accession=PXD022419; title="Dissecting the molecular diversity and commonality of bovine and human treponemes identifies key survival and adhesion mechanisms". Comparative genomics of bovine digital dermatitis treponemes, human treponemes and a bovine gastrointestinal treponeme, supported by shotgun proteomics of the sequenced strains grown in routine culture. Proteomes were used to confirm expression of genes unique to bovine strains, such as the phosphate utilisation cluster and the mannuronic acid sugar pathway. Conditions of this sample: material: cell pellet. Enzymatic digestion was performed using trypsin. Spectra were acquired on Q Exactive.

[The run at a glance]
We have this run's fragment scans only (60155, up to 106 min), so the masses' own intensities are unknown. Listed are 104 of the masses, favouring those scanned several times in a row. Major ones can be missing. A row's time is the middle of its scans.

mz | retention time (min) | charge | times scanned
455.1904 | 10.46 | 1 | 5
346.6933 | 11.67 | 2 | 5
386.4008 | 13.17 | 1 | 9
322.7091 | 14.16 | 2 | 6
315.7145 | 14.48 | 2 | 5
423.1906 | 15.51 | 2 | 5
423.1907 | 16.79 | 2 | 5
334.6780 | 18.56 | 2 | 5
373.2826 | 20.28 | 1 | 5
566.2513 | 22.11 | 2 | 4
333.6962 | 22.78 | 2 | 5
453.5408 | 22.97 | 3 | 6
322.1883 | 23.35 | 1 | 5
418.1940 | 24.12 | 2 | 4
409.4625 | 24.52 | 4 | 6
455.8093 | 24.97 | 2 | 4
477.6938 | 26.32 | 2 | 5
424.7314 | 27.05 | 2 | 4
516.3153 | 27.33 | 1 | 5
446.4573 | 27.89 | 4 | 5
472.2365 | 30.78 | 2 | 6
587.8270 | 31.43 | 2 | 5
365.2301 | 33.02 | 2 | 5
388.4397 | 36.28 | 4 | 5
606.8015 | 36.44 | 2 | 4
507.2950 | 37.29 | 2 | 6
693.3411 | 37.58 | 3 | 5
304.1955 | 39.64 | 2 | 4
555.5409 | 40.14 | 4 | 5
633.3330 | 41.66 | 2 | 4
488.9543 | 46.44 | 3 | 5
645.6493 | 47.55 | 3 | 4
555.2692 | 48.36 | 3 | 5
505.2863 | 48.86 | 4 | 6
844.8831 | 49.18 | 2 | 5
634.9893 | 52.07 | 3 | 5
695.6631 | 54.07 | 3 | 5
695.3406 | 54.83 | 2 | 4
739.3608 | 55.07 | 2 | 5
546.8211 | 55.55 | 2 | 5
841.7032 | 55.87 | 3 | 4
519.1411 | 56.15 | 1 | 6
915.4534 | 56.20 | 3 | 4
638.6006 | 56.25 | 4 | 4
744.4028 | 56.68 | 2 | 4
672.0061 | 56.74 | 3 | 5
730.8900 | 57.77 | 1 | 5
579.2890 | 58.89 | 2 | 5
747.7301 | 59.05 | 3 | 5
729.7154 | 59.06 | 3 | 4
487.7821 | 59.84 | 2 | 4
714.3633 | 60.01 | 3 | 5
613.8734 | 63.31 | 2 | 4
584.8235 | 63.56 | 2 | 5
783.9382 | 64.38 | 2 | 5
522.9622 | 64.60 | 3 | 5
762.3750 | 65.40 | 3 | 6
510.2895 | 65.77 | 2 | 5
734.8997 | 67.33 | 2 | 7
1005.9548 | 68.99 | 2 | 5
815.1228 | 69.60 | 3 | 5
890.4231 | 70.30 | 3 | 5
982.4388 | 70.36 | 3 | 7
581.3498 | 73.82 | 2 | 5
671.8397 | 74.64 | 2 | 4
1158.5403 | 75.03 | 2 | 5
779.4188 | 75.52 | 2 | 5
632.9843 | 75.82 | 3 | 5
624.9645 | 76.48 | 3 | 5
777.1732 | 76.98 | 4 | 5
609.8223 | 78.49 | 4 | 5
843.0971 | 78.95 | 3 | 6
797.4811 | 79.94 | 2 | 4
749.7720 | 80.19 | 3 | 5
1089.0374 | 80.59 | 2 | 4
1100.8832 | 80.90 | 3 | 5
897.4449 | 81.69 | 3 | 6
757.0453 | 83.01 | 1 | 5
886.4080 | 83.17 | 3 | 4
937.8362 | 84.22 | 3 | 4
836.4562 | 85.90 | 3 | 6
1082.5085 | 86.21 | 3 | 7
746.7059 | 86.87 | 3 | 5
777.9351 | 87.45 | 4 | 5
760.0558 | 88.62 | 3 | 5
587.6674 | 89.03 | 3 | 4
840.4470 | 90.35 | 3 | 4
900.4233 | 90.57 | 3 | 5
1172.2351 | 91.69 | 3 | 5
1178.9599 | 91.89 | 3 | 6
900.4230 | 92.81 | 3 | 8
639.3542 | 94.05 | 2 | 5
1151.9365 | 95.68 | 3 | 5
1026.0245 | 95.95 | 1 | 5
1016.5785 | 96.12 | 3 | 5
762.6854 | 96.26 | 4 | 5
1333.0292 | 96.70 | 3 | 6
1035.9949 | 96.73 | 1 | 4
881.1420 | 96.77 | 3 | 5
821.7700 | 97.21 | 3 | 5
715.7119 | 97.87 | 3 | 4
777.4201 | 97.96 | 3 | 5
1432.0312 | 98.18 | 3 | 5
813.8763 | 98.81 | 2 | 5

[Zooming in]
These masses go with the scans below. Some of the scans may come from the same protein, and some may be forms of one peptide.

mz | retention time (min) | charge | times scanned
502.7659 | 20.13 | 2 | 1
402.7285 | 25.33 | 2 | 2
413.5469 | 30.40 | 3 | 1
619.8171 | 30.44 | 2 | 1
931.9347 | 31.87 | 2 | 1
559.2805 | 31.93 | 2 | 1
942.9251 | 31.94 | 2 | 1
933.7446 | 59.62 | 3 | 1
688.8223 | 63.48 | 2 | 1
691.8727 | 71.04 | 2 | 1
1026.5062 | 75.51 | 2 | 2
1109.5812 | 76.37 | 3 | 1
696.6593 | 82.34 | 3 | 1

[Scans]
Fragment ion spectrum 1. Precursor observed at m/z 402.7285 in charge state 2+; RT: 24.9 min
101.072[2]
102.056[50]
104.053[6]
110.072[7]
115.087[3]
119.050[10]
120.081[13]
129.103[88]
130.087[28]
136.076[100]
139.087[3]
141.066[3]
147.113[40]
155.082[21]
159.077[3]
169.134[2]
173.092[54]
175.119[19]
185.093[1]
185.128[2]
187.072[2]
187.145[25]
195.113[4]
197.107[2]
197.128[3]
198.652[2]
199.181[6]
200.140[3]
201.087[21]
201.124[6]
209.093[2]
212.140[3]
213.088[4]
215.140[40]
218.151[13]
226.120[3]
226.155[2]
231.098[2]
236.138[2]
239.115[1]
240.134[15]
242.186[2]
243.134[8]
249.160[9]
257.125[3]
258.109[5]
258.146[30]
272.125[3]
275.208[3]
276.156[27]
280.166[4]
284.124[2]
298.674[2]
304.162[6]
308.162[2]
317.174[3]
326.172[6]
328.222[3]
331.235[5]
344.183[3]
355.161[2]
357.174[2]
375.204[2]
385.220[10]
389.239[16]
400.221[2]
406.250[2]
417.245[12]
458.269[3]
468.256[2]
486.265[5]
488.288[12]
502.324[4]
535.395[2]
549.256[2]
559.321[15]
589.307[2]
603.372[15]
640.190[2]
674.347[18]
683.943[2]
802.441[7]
Peptide: no peptide assigned

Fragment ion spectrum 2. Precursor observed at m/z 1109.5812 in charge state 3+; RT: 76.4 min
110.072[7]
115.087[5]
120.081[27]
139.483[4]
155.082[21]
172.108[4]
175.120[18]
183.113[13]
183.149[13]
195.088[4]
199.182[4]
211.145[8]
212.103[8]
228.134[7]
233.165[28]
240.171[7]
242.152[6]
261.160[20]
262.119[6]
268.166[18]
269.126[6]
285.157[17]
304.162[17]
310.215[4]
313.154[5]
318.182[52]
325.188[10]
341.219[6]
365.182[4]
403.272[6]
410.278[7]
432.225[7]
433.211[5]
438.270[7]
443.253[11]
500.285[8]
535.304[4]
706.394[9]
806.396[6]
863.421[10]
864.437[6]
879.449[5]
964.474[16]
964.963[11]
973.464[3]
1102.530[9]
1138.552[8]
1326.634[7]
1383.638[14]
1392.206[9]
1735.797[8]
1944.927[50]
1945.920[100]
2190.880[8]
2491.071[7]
Peptide: IFGLNPGIGLAAGSIPLTGGHGTSGAFGPYLEER
Match confidence: very likely
From: Sodium/glutamate symporter (gltS, A0A0B7GUP9, Treponema phagedenis)
Annotated peaks: 175.12 -> y1, 304.16 -> y2, 433.21 -> y3, 806.40 -> y6, 863.42 -> y7, 432.23 -> y7^2+, 1138.55 -> y10, 1326.63 -> y12, 1383.64 -> y13, 1735.80 -> y17, 1945.92 -> y19, 973.46 -> y19^2+, 261.16 -> b2, 318.18 -> b3, 964.47 -> y19-H2O^2+, 964.96 -> y19-NH3^2+, 233.17 -> a2, 155.08 -> internal PG, 183.15 -> internal IP-CO, 195.09 -> internal GH, 211.15 -> internal IP, 212.10 -> internal NP, 228.13 -> internal LN, 242.15 -> internal GLA, 268.17 -> internal PGI, 269.13 -> internal NPG, 285.16 -> internal GLN, 325.19 -> internal LNP, 341.22 -> internal GIGL, 438.27 -> internal PGIGL, 110.07 -> immonium H, 120.08 -> immonium F

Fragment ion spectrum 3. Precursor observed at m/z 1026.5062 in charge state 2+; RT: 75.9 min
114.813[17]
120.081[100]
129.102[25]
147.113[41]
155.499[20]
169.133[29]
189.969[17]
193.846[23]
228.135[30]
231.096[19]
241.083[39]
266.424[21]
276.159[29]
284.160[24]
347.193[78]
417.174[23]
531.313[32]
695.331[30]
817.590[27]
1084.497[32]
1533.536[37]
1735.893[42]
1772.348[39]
Peptide: unknown

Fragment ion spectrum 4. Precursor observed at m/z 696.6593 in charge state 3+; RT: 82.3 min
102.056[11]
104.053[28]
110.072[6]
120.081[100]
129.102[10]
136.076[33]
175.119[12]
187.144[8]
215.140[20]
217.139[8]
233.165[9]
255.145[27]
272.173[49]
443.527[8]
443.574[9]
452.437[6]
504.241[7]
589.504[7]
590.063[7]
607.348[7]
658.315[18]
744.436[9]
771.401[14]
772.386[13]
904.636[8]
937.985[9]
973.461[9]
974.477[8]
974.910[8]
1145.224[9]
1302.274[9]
Peptide: LFAGDFFGEMAMLEQEPR
Match confidence: very likely
From: diguanylate cyclase (TPHV1_140050, A0A0B7GU96, Treponema phagedenis)
Annotated peaks: 175.12 -> y1, 272.17 -> y2, 658.32 -> y5, 771.40 -> y6, 973.46 -> y8, 504.24 -> b5, 255.15 -> y2-NH3, 233.17 -> a2, 102.06 -> immonium E, 104.05 -> immonium M, 120.08 -> immonium F

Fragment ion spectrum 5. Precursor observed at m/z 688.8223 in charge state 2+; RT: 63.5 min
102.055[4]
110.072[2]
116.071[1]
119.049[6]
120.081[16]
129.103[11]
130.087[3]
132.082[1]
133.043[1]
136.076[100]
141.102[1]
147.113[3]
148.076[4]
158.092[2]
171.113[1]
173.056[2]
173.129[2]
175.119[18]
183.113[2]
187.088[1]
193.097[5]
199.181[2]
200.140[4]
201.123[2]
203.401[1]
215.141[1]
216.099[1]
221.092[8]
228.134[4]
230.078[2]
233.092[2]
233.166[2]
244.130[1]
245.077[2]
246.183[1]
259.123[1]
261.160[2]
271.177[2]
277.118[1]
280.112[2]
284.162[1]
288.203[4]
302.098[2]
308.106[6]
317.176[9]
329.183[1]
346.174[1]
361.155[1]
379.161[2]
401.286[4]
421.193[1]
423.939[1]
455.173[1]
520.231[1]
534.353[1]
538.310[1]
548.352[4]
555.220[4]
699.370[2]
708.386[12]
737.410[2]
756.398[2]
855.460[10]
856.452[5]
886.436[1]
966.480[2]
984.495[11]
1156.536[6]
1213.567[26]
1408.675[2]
Peptide: YGGDEFC(cam)FIIR
Match confidence: near certain
From: diguanylate cyclase (TPHV1_140050, A0A0B7GU96, Treponema phagedenis)
Annotated peaks: 175.12 -> y1, 288.20 -> y2, 401.29 -> y3, 548.35 -> y4, 708.39 -> y5, 855.46 -> y6, 984.50 -> y7, 1156.54 -> y9, 1213.57 -> y10, 221.09 -> b2, 158.09 -> y1-NH3, 271.18 -> y2-NH3, 966.48 -> y7-H2O, 193.10 -> a2, 173.06 -> internal GD, 230.08 -> internal GGD, 233.17 -> internal FI-CO, 245.08 -> internal DE, 261.16 -> internal FI, 277.12 -> internal EF, 280.11 -> internal FC(cam)-CO, 302.10 -> internal GDE, 308.11 -> internal FC(cam), 421.19 -> internal C(cam)FI, 455.17 -> internal FC(cam)F, 102.06 -> immonium E, 120.08 -> immonium F, 133.04 -> immonium C(cam), 136.08 -> immonium Y

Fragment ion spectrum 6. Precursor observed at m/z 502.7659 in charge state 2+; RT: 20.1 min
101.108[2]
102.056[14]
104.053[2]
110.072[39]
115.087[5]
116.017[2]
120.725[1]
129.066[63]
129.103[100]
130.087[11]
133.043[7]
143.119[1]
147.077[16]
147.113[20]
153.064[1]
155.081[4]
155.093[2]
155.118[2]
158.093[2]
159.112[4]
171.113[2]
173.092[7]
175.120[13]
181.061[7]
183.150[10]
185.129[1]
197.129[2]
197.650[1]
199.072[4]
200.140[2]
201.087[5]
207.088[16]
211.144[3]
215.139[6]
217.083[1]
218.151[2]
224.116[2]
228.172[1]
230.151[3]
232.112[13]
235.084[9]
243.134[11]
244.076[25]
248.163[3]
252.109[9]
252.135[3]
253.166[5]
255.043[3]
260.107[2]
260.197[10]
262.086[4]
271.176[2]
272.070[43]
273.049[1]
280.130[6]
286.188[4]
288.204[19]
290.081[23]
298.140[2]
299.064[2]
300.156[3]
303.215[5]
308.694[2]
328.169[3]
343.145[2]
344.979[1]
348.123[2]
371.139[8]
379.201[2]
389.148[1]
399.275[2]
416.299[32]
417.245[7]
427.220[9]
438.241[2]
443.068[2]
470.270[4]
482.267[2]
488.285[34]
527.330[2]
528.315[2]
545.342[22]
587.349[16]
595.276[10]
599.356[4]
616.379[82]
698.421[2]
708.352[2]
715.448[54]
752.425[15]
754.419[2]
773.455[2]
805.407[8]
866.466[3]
Peptide: EC(cam)VAELRK
Match confidence: near certain
From: Protein translocase subunit SecE (secE, A0A0B7GZL3, Treponema phagedenis)
Annotated peaks: 147.11 -> y1, 303.22 -> y2, 416.30 -> y3, 545.34 -> y4, 616.38 -> y5, 308.69 -> y5^2+, 715.45 -> y6, 438.24 -> y7^2+, 290.08 -> b2, 389.15 -> b3, 129.10 -> y1-H2O, 130.09 -> y1-NH3, 286.19 -> y2-NH3, 399.28 -> y3-NH3, 527.33 -> y4-H2O, 528.32 -> y4-NH3, 599.36 -> y5-NH3, 698.42 -> y6-NH3, 272.07 -> b2-H2O, 371.14 -> b3-H2O, 102.06 -> a1, 262.09 -> a2, 300.16 -> internal VAE, 470.27 -> internal AELR, 101.11 -> immonium K, 133.04 -> immonium C(cam)

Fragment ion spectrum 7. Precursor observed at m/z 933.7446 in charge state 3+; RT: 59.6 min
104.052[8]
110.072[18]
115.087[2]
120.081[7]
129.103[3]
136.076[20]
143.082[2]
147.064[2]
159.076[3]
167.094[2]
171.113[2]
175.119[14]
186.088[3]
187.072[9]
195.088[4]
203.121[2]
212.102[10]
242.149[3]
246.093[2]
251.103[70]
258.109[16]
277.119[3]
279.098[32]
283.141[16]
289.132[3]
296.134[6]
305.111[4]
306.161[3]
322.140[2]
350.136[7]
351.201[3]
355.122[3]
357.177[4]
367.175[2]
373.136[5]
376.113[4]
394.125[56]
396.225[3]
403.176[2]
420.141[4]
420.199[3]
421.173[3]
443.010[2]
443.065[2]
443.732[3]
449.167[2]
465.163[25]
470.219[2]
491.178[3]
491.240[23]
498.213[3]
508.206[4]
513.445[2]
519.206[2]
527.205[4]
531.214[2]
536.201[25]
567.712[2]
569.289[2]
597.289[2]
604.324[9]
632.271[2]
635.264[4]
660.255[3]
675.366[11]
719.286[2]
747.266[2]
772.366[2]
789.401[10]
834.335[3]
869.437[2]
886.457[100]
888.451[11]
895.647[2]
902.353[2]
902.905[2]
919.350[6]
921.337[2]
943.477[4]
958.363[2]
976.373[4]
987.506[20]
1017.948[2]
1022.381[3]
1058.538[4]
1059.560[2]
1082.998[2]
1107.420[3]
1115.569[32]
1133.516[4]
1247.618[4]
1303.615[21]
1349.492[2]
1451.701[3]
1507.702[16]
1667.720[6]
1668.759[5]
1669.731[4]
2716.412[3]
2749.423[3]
Peptide: DYDAAVMATGHC(cam)GFGMGATPNAIANMR
Match confidence: near certain
From: Sodium/glutamate symporter (gltS, A0A0B7GUP9, Treponema phagedenis)
Annotated peaks: 175.12 -> y1, 306.16 -> y2, 420.20 -> y3, 491.24 -> y4, 604.32 -> y5, 675.37 -> y6, 789.40 -> y7, 886.46 -> y8, 443.73 -> y8^2+, 987.51 -> y9, 1058.54 -> y10, 1115.57 -> y11, 1303.62 -> y13, 1507.70 -> y15, 1667.72 -> y16, 902.91 -> y17^2+, 1083.00 -> y21^2+, 279.10 -> b2, 394.13 -> b3, 465.16 -> b4, 536.20 -> b5, 635.26 -> b6, 289.13 -> y2-NH3, 403.18 -> y3-NH3, 772.37 -> y7-NH3, 869.44 -> y8-NH3, 376.11 -> b3-H2O, 251.10 -> a2, 508.21 -> a5, 115.09 -> internal AA-CO, 143.08 -> internal AA, 159.08 -> internal TG, 167.09 -> internal GH-CO, 171.11 -> internal AV, 186.09 -> internal NA, 187.07 -> internal DA, 195.09 -> internal GH, 212.10 -> internal PN, 242.15 -> internal AAV, 246.09 -> internal NM, 258.11 -> internal DAA, 283.14 -> internal PNA, 296.13 -> internal TGH, 350.14 -> internal YDA, 357.18 -> internal DAAV, 367.18 -> internal ATGH, 396.23 -> internal PNAI, 421.17 -> internal YDAA, 104.05 -> immonium M, 110.07 -> immonium H, 120.08 -> immonium F, 136.08 -> immonium Y

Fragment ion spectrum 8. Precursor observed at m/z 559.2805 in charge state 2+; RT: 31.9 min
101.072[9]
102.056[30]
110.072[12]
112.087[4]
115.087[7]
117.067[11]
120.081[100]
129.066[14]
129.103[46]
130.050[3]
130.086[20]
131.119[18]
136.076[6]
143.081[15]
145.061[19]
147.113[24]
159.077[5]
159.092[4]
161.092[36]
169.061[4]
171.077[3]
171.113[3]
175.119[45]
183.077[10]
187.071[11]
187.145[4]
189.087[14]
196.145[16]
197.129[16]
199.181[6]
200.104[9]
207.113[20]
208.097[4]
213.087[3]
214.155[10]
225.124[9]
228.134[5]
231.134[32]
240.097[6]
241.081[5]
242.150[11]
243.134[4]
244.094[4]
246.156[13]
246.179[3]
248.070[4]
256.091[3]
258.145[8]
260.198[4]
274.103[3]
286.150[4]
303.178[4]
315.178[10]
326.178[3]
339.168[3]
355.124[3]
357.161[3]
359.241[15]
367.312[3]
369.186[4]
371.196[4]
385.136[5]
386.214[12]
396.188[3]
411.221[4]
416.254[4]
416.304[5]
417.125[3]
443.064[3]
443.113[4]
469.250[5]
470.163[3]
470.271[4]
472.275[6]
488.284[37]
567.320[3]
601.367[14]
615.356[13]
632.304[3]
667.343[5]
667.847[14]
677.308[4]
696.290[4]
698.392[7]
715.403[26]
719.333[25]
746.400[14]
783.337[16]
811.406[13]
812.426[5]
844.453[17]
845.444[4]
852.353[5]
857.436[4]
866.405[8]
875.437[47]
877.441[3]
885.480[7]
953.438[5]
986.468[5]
Peptide: SGEENIELAR
Match confidence: near certain
From: diguanylate cyclase (TPHV1_140050, A0A0B7GU96, Treponema phagedenis)
Annotated peaks: 175.12 -> y1, 246.16 -> y2, 359.24 -> y3, 488.28 -> y4, 601.37 -> y5, 715.40 -> y6, 844.45 -> y7, 145.06 -> b2, 274.10 -> b3, 470.27 -> y4-H2O, 256.09 -> b3-H2O, 385.14 -> b4-H2O, 117.07 -> a2, 102.06 -> immonium E, 112.09 -> immonium R-NH3

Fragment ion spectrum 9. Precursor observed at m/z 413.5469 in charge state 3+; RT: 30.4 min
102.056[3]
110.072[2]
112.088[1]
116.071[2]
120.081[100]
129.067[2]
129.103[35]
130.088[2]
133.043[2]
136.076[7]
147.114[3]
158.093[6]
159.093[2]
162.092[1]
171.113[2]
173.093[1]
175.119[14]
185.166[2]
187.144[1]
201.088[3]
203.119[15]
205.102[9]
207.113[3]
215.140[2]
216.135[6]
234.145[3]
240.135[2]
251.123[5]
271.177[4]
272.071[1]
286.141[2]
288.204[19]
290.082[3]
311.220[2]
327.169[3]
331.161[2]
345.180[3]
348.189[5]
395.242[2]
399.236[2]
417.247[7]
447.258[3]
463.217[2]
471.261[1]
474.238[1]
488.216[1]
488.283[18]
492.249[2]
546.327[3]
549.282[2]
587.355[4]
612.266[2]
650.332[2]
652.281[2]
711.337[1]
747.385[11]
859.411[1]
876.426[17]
Peptide: FSKEC(cam)VAELR
Match confidence: near certain
From: Protein translocase subunit SecE (secE, A0A0B7GZL3, Treponema phagedenis)
Annotated peaks: 175.12 -> y1, 288.20 -> y2, 417.25 -> y3, 488.28 -> y4, 587.36 -> y5, 747.39 -> y6, 876.43 -> y7, 492.25 -> b4, 652.28 -> b5, 158.09 -> y1-NH3, 271.18 -> y2-NH3, 399.24 -> y3-H2O, 471.26 -> y4-NH3, 859.41 -> y7-NH3, 474.24 -> b4-H2O, 207.11 -> a2, 171.11 -> internal VA, 173.09 -> internal AE-CO, 201.09 -> internal AE, 216.14 -> internal SK, 272.07 -> internal EC(cam)-H2O, 290.08 -> internal EC(cam), 327.17 -> internal SKE-H2O, 345.18 -> internal SKE, 102.06 -> immonium E, 112.09 -> immonium R-NH3, 120.08 -> immonium F, 133.04 -> immonium C(cam)

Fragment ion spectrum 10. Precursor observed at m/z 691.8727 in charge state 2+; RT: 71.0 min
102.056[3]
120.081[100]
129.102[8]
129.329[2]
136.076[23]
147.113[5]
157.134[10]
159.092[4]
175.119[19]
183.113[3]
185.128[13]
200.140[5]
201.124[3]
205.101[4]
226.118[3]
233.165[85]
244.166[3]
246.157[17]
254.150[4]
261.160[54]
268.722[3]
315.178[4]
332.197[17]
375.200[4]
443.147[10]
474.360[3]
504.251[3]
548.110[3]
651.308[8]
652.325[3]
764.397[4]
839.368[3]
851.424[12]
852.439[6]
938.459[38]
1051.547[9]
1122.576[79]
Peptide: FIALSSLFEEAR
Match confidence: near certain
From: Response regulatory domain-containing protein (FUT82_09520, A0A0B7GVN6, Treponema phagedenis)
Annotated peaks: 175.12 -> y1, 246.16 -> y2, 375.20 -> y3, 651.31 -> y5, 764.40 -> y6, 851.42 -> y7, 938.46 -> y8, 1051.55 -> y9, 1122.58 -> y10, 261.16 -> b2, 332.20 -> b3, 233.17 -> a2, 157.13 -> internal IA-CO, 183.11 -> internal LS-H2O, 185.13 -> internal IA, 201.12 -> internal LS, 102.06 -> immonium E, 120.08 -> immonium F

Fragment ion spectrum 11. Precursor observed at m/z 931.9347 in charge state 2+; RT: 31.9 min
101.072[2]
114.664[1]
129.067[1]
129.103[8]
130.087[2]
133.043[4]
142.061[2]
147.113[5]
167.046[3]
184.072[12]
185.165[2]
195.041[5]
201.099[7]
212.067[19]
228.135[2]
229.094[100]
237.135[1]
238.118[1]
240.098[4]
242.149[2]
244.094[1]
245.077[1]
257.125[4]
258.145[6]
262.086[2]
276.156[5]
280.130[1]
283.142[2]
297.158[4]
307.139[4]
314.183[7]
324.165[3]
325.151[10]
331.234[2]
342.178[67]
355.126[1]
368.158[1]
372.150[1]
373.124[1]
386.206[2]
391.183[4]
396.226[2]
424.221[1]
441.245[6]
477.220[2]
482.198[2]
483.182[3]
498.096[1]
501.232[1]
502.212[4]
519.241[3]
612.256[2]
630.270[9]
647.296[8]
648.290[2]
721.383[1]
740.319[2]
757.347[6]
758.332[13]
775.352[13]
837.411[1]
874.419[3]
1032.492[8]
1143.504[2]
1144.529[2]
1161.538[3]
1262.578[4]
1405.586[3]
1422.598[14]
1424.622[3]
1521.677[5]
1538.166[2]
Peptide: NNLVC(cam)TETGVQQQDEK
Match confidence: near certain
From: Sodium/glutamate symporter (gltS, A0A0B7GUP9, Treponema phagedenis)
Annotated peaks: 147.11 -> y1, 276.16 -> y2, 391.18 -> y3, 519.24 -> y4, 647.30 -> y5, 775.35 -> y6, 874.42 -> y7, 1032.49 -> y9, 1161.54 -> y10, 1262.58 -> y11, 1422.60 -> y12, 1521.68 -> y13, 229.09 -> b2, 342.18 -> b3, 441.25 -> b4, 129.10 -> y1-H2O, 130.09 -> y1-NH3, 258.15 -> y2-H2O, 501.23 -> y4-H2O, 502.21 -> y4-NH3, 630.27 -> y5-NH3, 757.35 -> y6-H2O, 758.33 -> y6-NH3, 1144.53 -> y10-NH3, 1405.59 -> y12-NH3, 212.07 -> b2-NH3, 324.17 -> b3-H2O, 325.15 -> b3-NH3, 424.22 -> b4-NH3, 201.10 -> a2, 314.18 -> a3, 228.14 -> internal NL, 244.09 -> internal QD, 245.08 -> internal DE, 257.13 -> internal QQ, 262.09 -> internal C(cam)T, 372.15 -> internal QQD, 386.21 -> internal TGVQ, 101.07 -> immonium Q, 133.04 -> immonium C(cam)

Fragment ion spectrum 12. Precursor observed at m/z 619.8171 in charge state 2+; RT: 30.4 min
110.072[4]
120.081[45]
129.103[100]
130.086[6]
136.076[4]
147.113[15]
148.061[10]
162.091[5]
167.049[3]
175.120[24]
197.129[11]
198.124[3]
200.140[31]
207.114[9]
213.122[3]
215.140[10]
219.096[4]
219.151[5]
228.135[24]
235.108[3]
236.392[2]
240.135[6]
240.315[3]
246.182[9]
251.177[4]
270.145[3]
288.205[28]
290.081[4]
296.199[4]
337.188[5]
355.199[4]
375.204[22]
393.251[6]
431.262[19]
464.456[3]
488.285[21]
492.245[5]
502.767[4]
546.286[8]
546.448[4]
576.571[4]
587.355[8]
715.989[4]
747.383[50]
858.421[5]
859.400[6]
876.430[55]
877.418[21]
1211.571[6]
Same neutral mass as scan 9, in a different charge state and at about the same time. Recurring here: scan 9's b4, y1, y2, y4, y5, y6 and y7.
Peptide: FSKEC(cam)VAELR
Match confidence: near certain
From: Protein translocase subunit SecE (secE, A0A0B7GZL3, Treponema phagedenis)
Annotated peaks: 175.12 -> y1, 288.21 -> y2, 488.29 -> y4, 587.36 -> y5, 747.38 -> y6, 876.43 -> y7, 502.77 -> y8^2+, 546.29 -> y9^2+, 235.11 -> b2, 492.25 -> b4, 858.42 -> y7-H2O, 859.40 -> y7-NH3, 207.11 -> a2, 290.08 -> internal EC(cam), 120.08 -> immonium F

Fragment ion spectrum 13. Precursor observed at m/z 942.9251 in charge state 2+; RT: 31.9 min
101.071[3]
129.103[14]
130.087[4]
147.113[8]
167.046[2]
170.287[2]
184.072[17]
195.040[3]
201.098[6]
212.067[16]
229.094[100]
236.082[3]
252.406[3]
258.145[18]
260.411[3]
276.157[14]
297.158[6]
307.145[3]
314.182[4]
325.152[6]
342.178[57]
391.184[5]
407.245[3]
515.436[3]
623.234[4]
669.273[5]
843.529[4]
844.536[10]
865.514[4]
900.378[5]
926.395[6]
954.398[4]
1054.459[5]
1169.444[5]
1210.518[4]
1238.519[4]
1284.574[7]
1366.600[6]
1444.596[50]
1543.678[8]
Compared with scan 11, this peptide measures about 21.98 Da heavier. Recurring here: scan 11's b2, b3, y1, y2 and y3. Shifted by that mass: that scan's y11 to 1284.57, y12 to 1444.60, y13 to 1543.68.
Peptide: NNLVC(cam)TETGVQQQDEK with a sodium ion in place of a proton (+21.982 Da); the site is not settled
Match confidence: very likely
From: Sodium/glutamate symporter (gltS, A0A0B7GUP9, Treponema phagedenis)
Annotated peaks: 147.11 -> y1, 276.16 -> y2, 391.18 -> y3, 1284.57 -> y11, 1444.60 -> y12, 1543.68 -> y13, 229.09 -> b2, 342.18 -> b3, 954.40 -> b8, 1366.60 -> b12, 129.10 -> y1-H2O, 130.09 -> y1-NH3, 258.15 -> y2-H2O, 212.07 -> b2-NH3, 325.15 -> b3-NH3, 201.10 -> a2, 314.18 -> a3, 101.07 -> immonium Q

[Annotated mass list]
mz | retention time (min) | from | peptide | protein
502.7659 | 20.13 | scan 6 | EC(cam)VAELRK | secE
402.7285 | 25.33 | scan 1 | no label | -
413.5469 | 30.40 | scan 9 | FSKEC(cam)VAELR | secE
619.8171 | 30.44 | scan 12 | FSKEC(cam)VAELR | secE
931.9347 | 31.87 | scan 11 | NNLVC(cam)TETGVQQQDEK | gltS
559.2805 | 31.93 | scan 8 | SGEENIELAR | diguanylate cyclase (A0A0B7GU96)
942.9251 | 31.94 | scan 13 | NNLVC(cam)TETGVQQQDEK with a sodium ion in place of a proton (+21.982 Da) (unlocalised) | gltS
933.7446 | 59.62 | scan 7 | DYDAAVMATGHC(cam)GFGMGATPNAIANMR | gltS
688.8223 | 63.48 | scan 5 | YGGDEFC(cam)FIIR | diguanylate cyclase (A0A0B7GU96)
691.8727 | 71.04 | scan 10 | FIALSSLFEEAR | Response regulatory domain-containing protein (A0A0B7GVN6)
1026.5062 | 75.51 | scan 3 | no label | -
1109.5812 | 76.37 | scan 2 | IFGLNPGIGLAAGSIPLTGGHGTSGAFGPYLEER | gltS
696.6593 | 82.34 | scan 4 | LFAGDFFGEMAMLEQEPR | diguanylate cyclase (A0A0B7GU96)

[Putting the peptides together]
- Scans 2, 7, 11 and 13: 3 peptides of Sodium/glutamate symporter (gltS, A0A0B7GUP9, Treponema phagedenis). These scans cover residues 119-152, 187-202 and 328-354 of its 395 residues.
- Scans 4, 5 and 8: 3 peptides of diguanylate cyclase (TPHV1_140050, A0A0B7GU96, Treponema phagedenis). These scans cover residues 68-95 and 240-250 of its 324 residues.
- Scans 6, 9 and 12: 2 peptides of Protein translocase subunit SecE (secE, A0A0B7GZL3, Treponema phagedenis). These scans cover residues 34-44 of its 86 residues.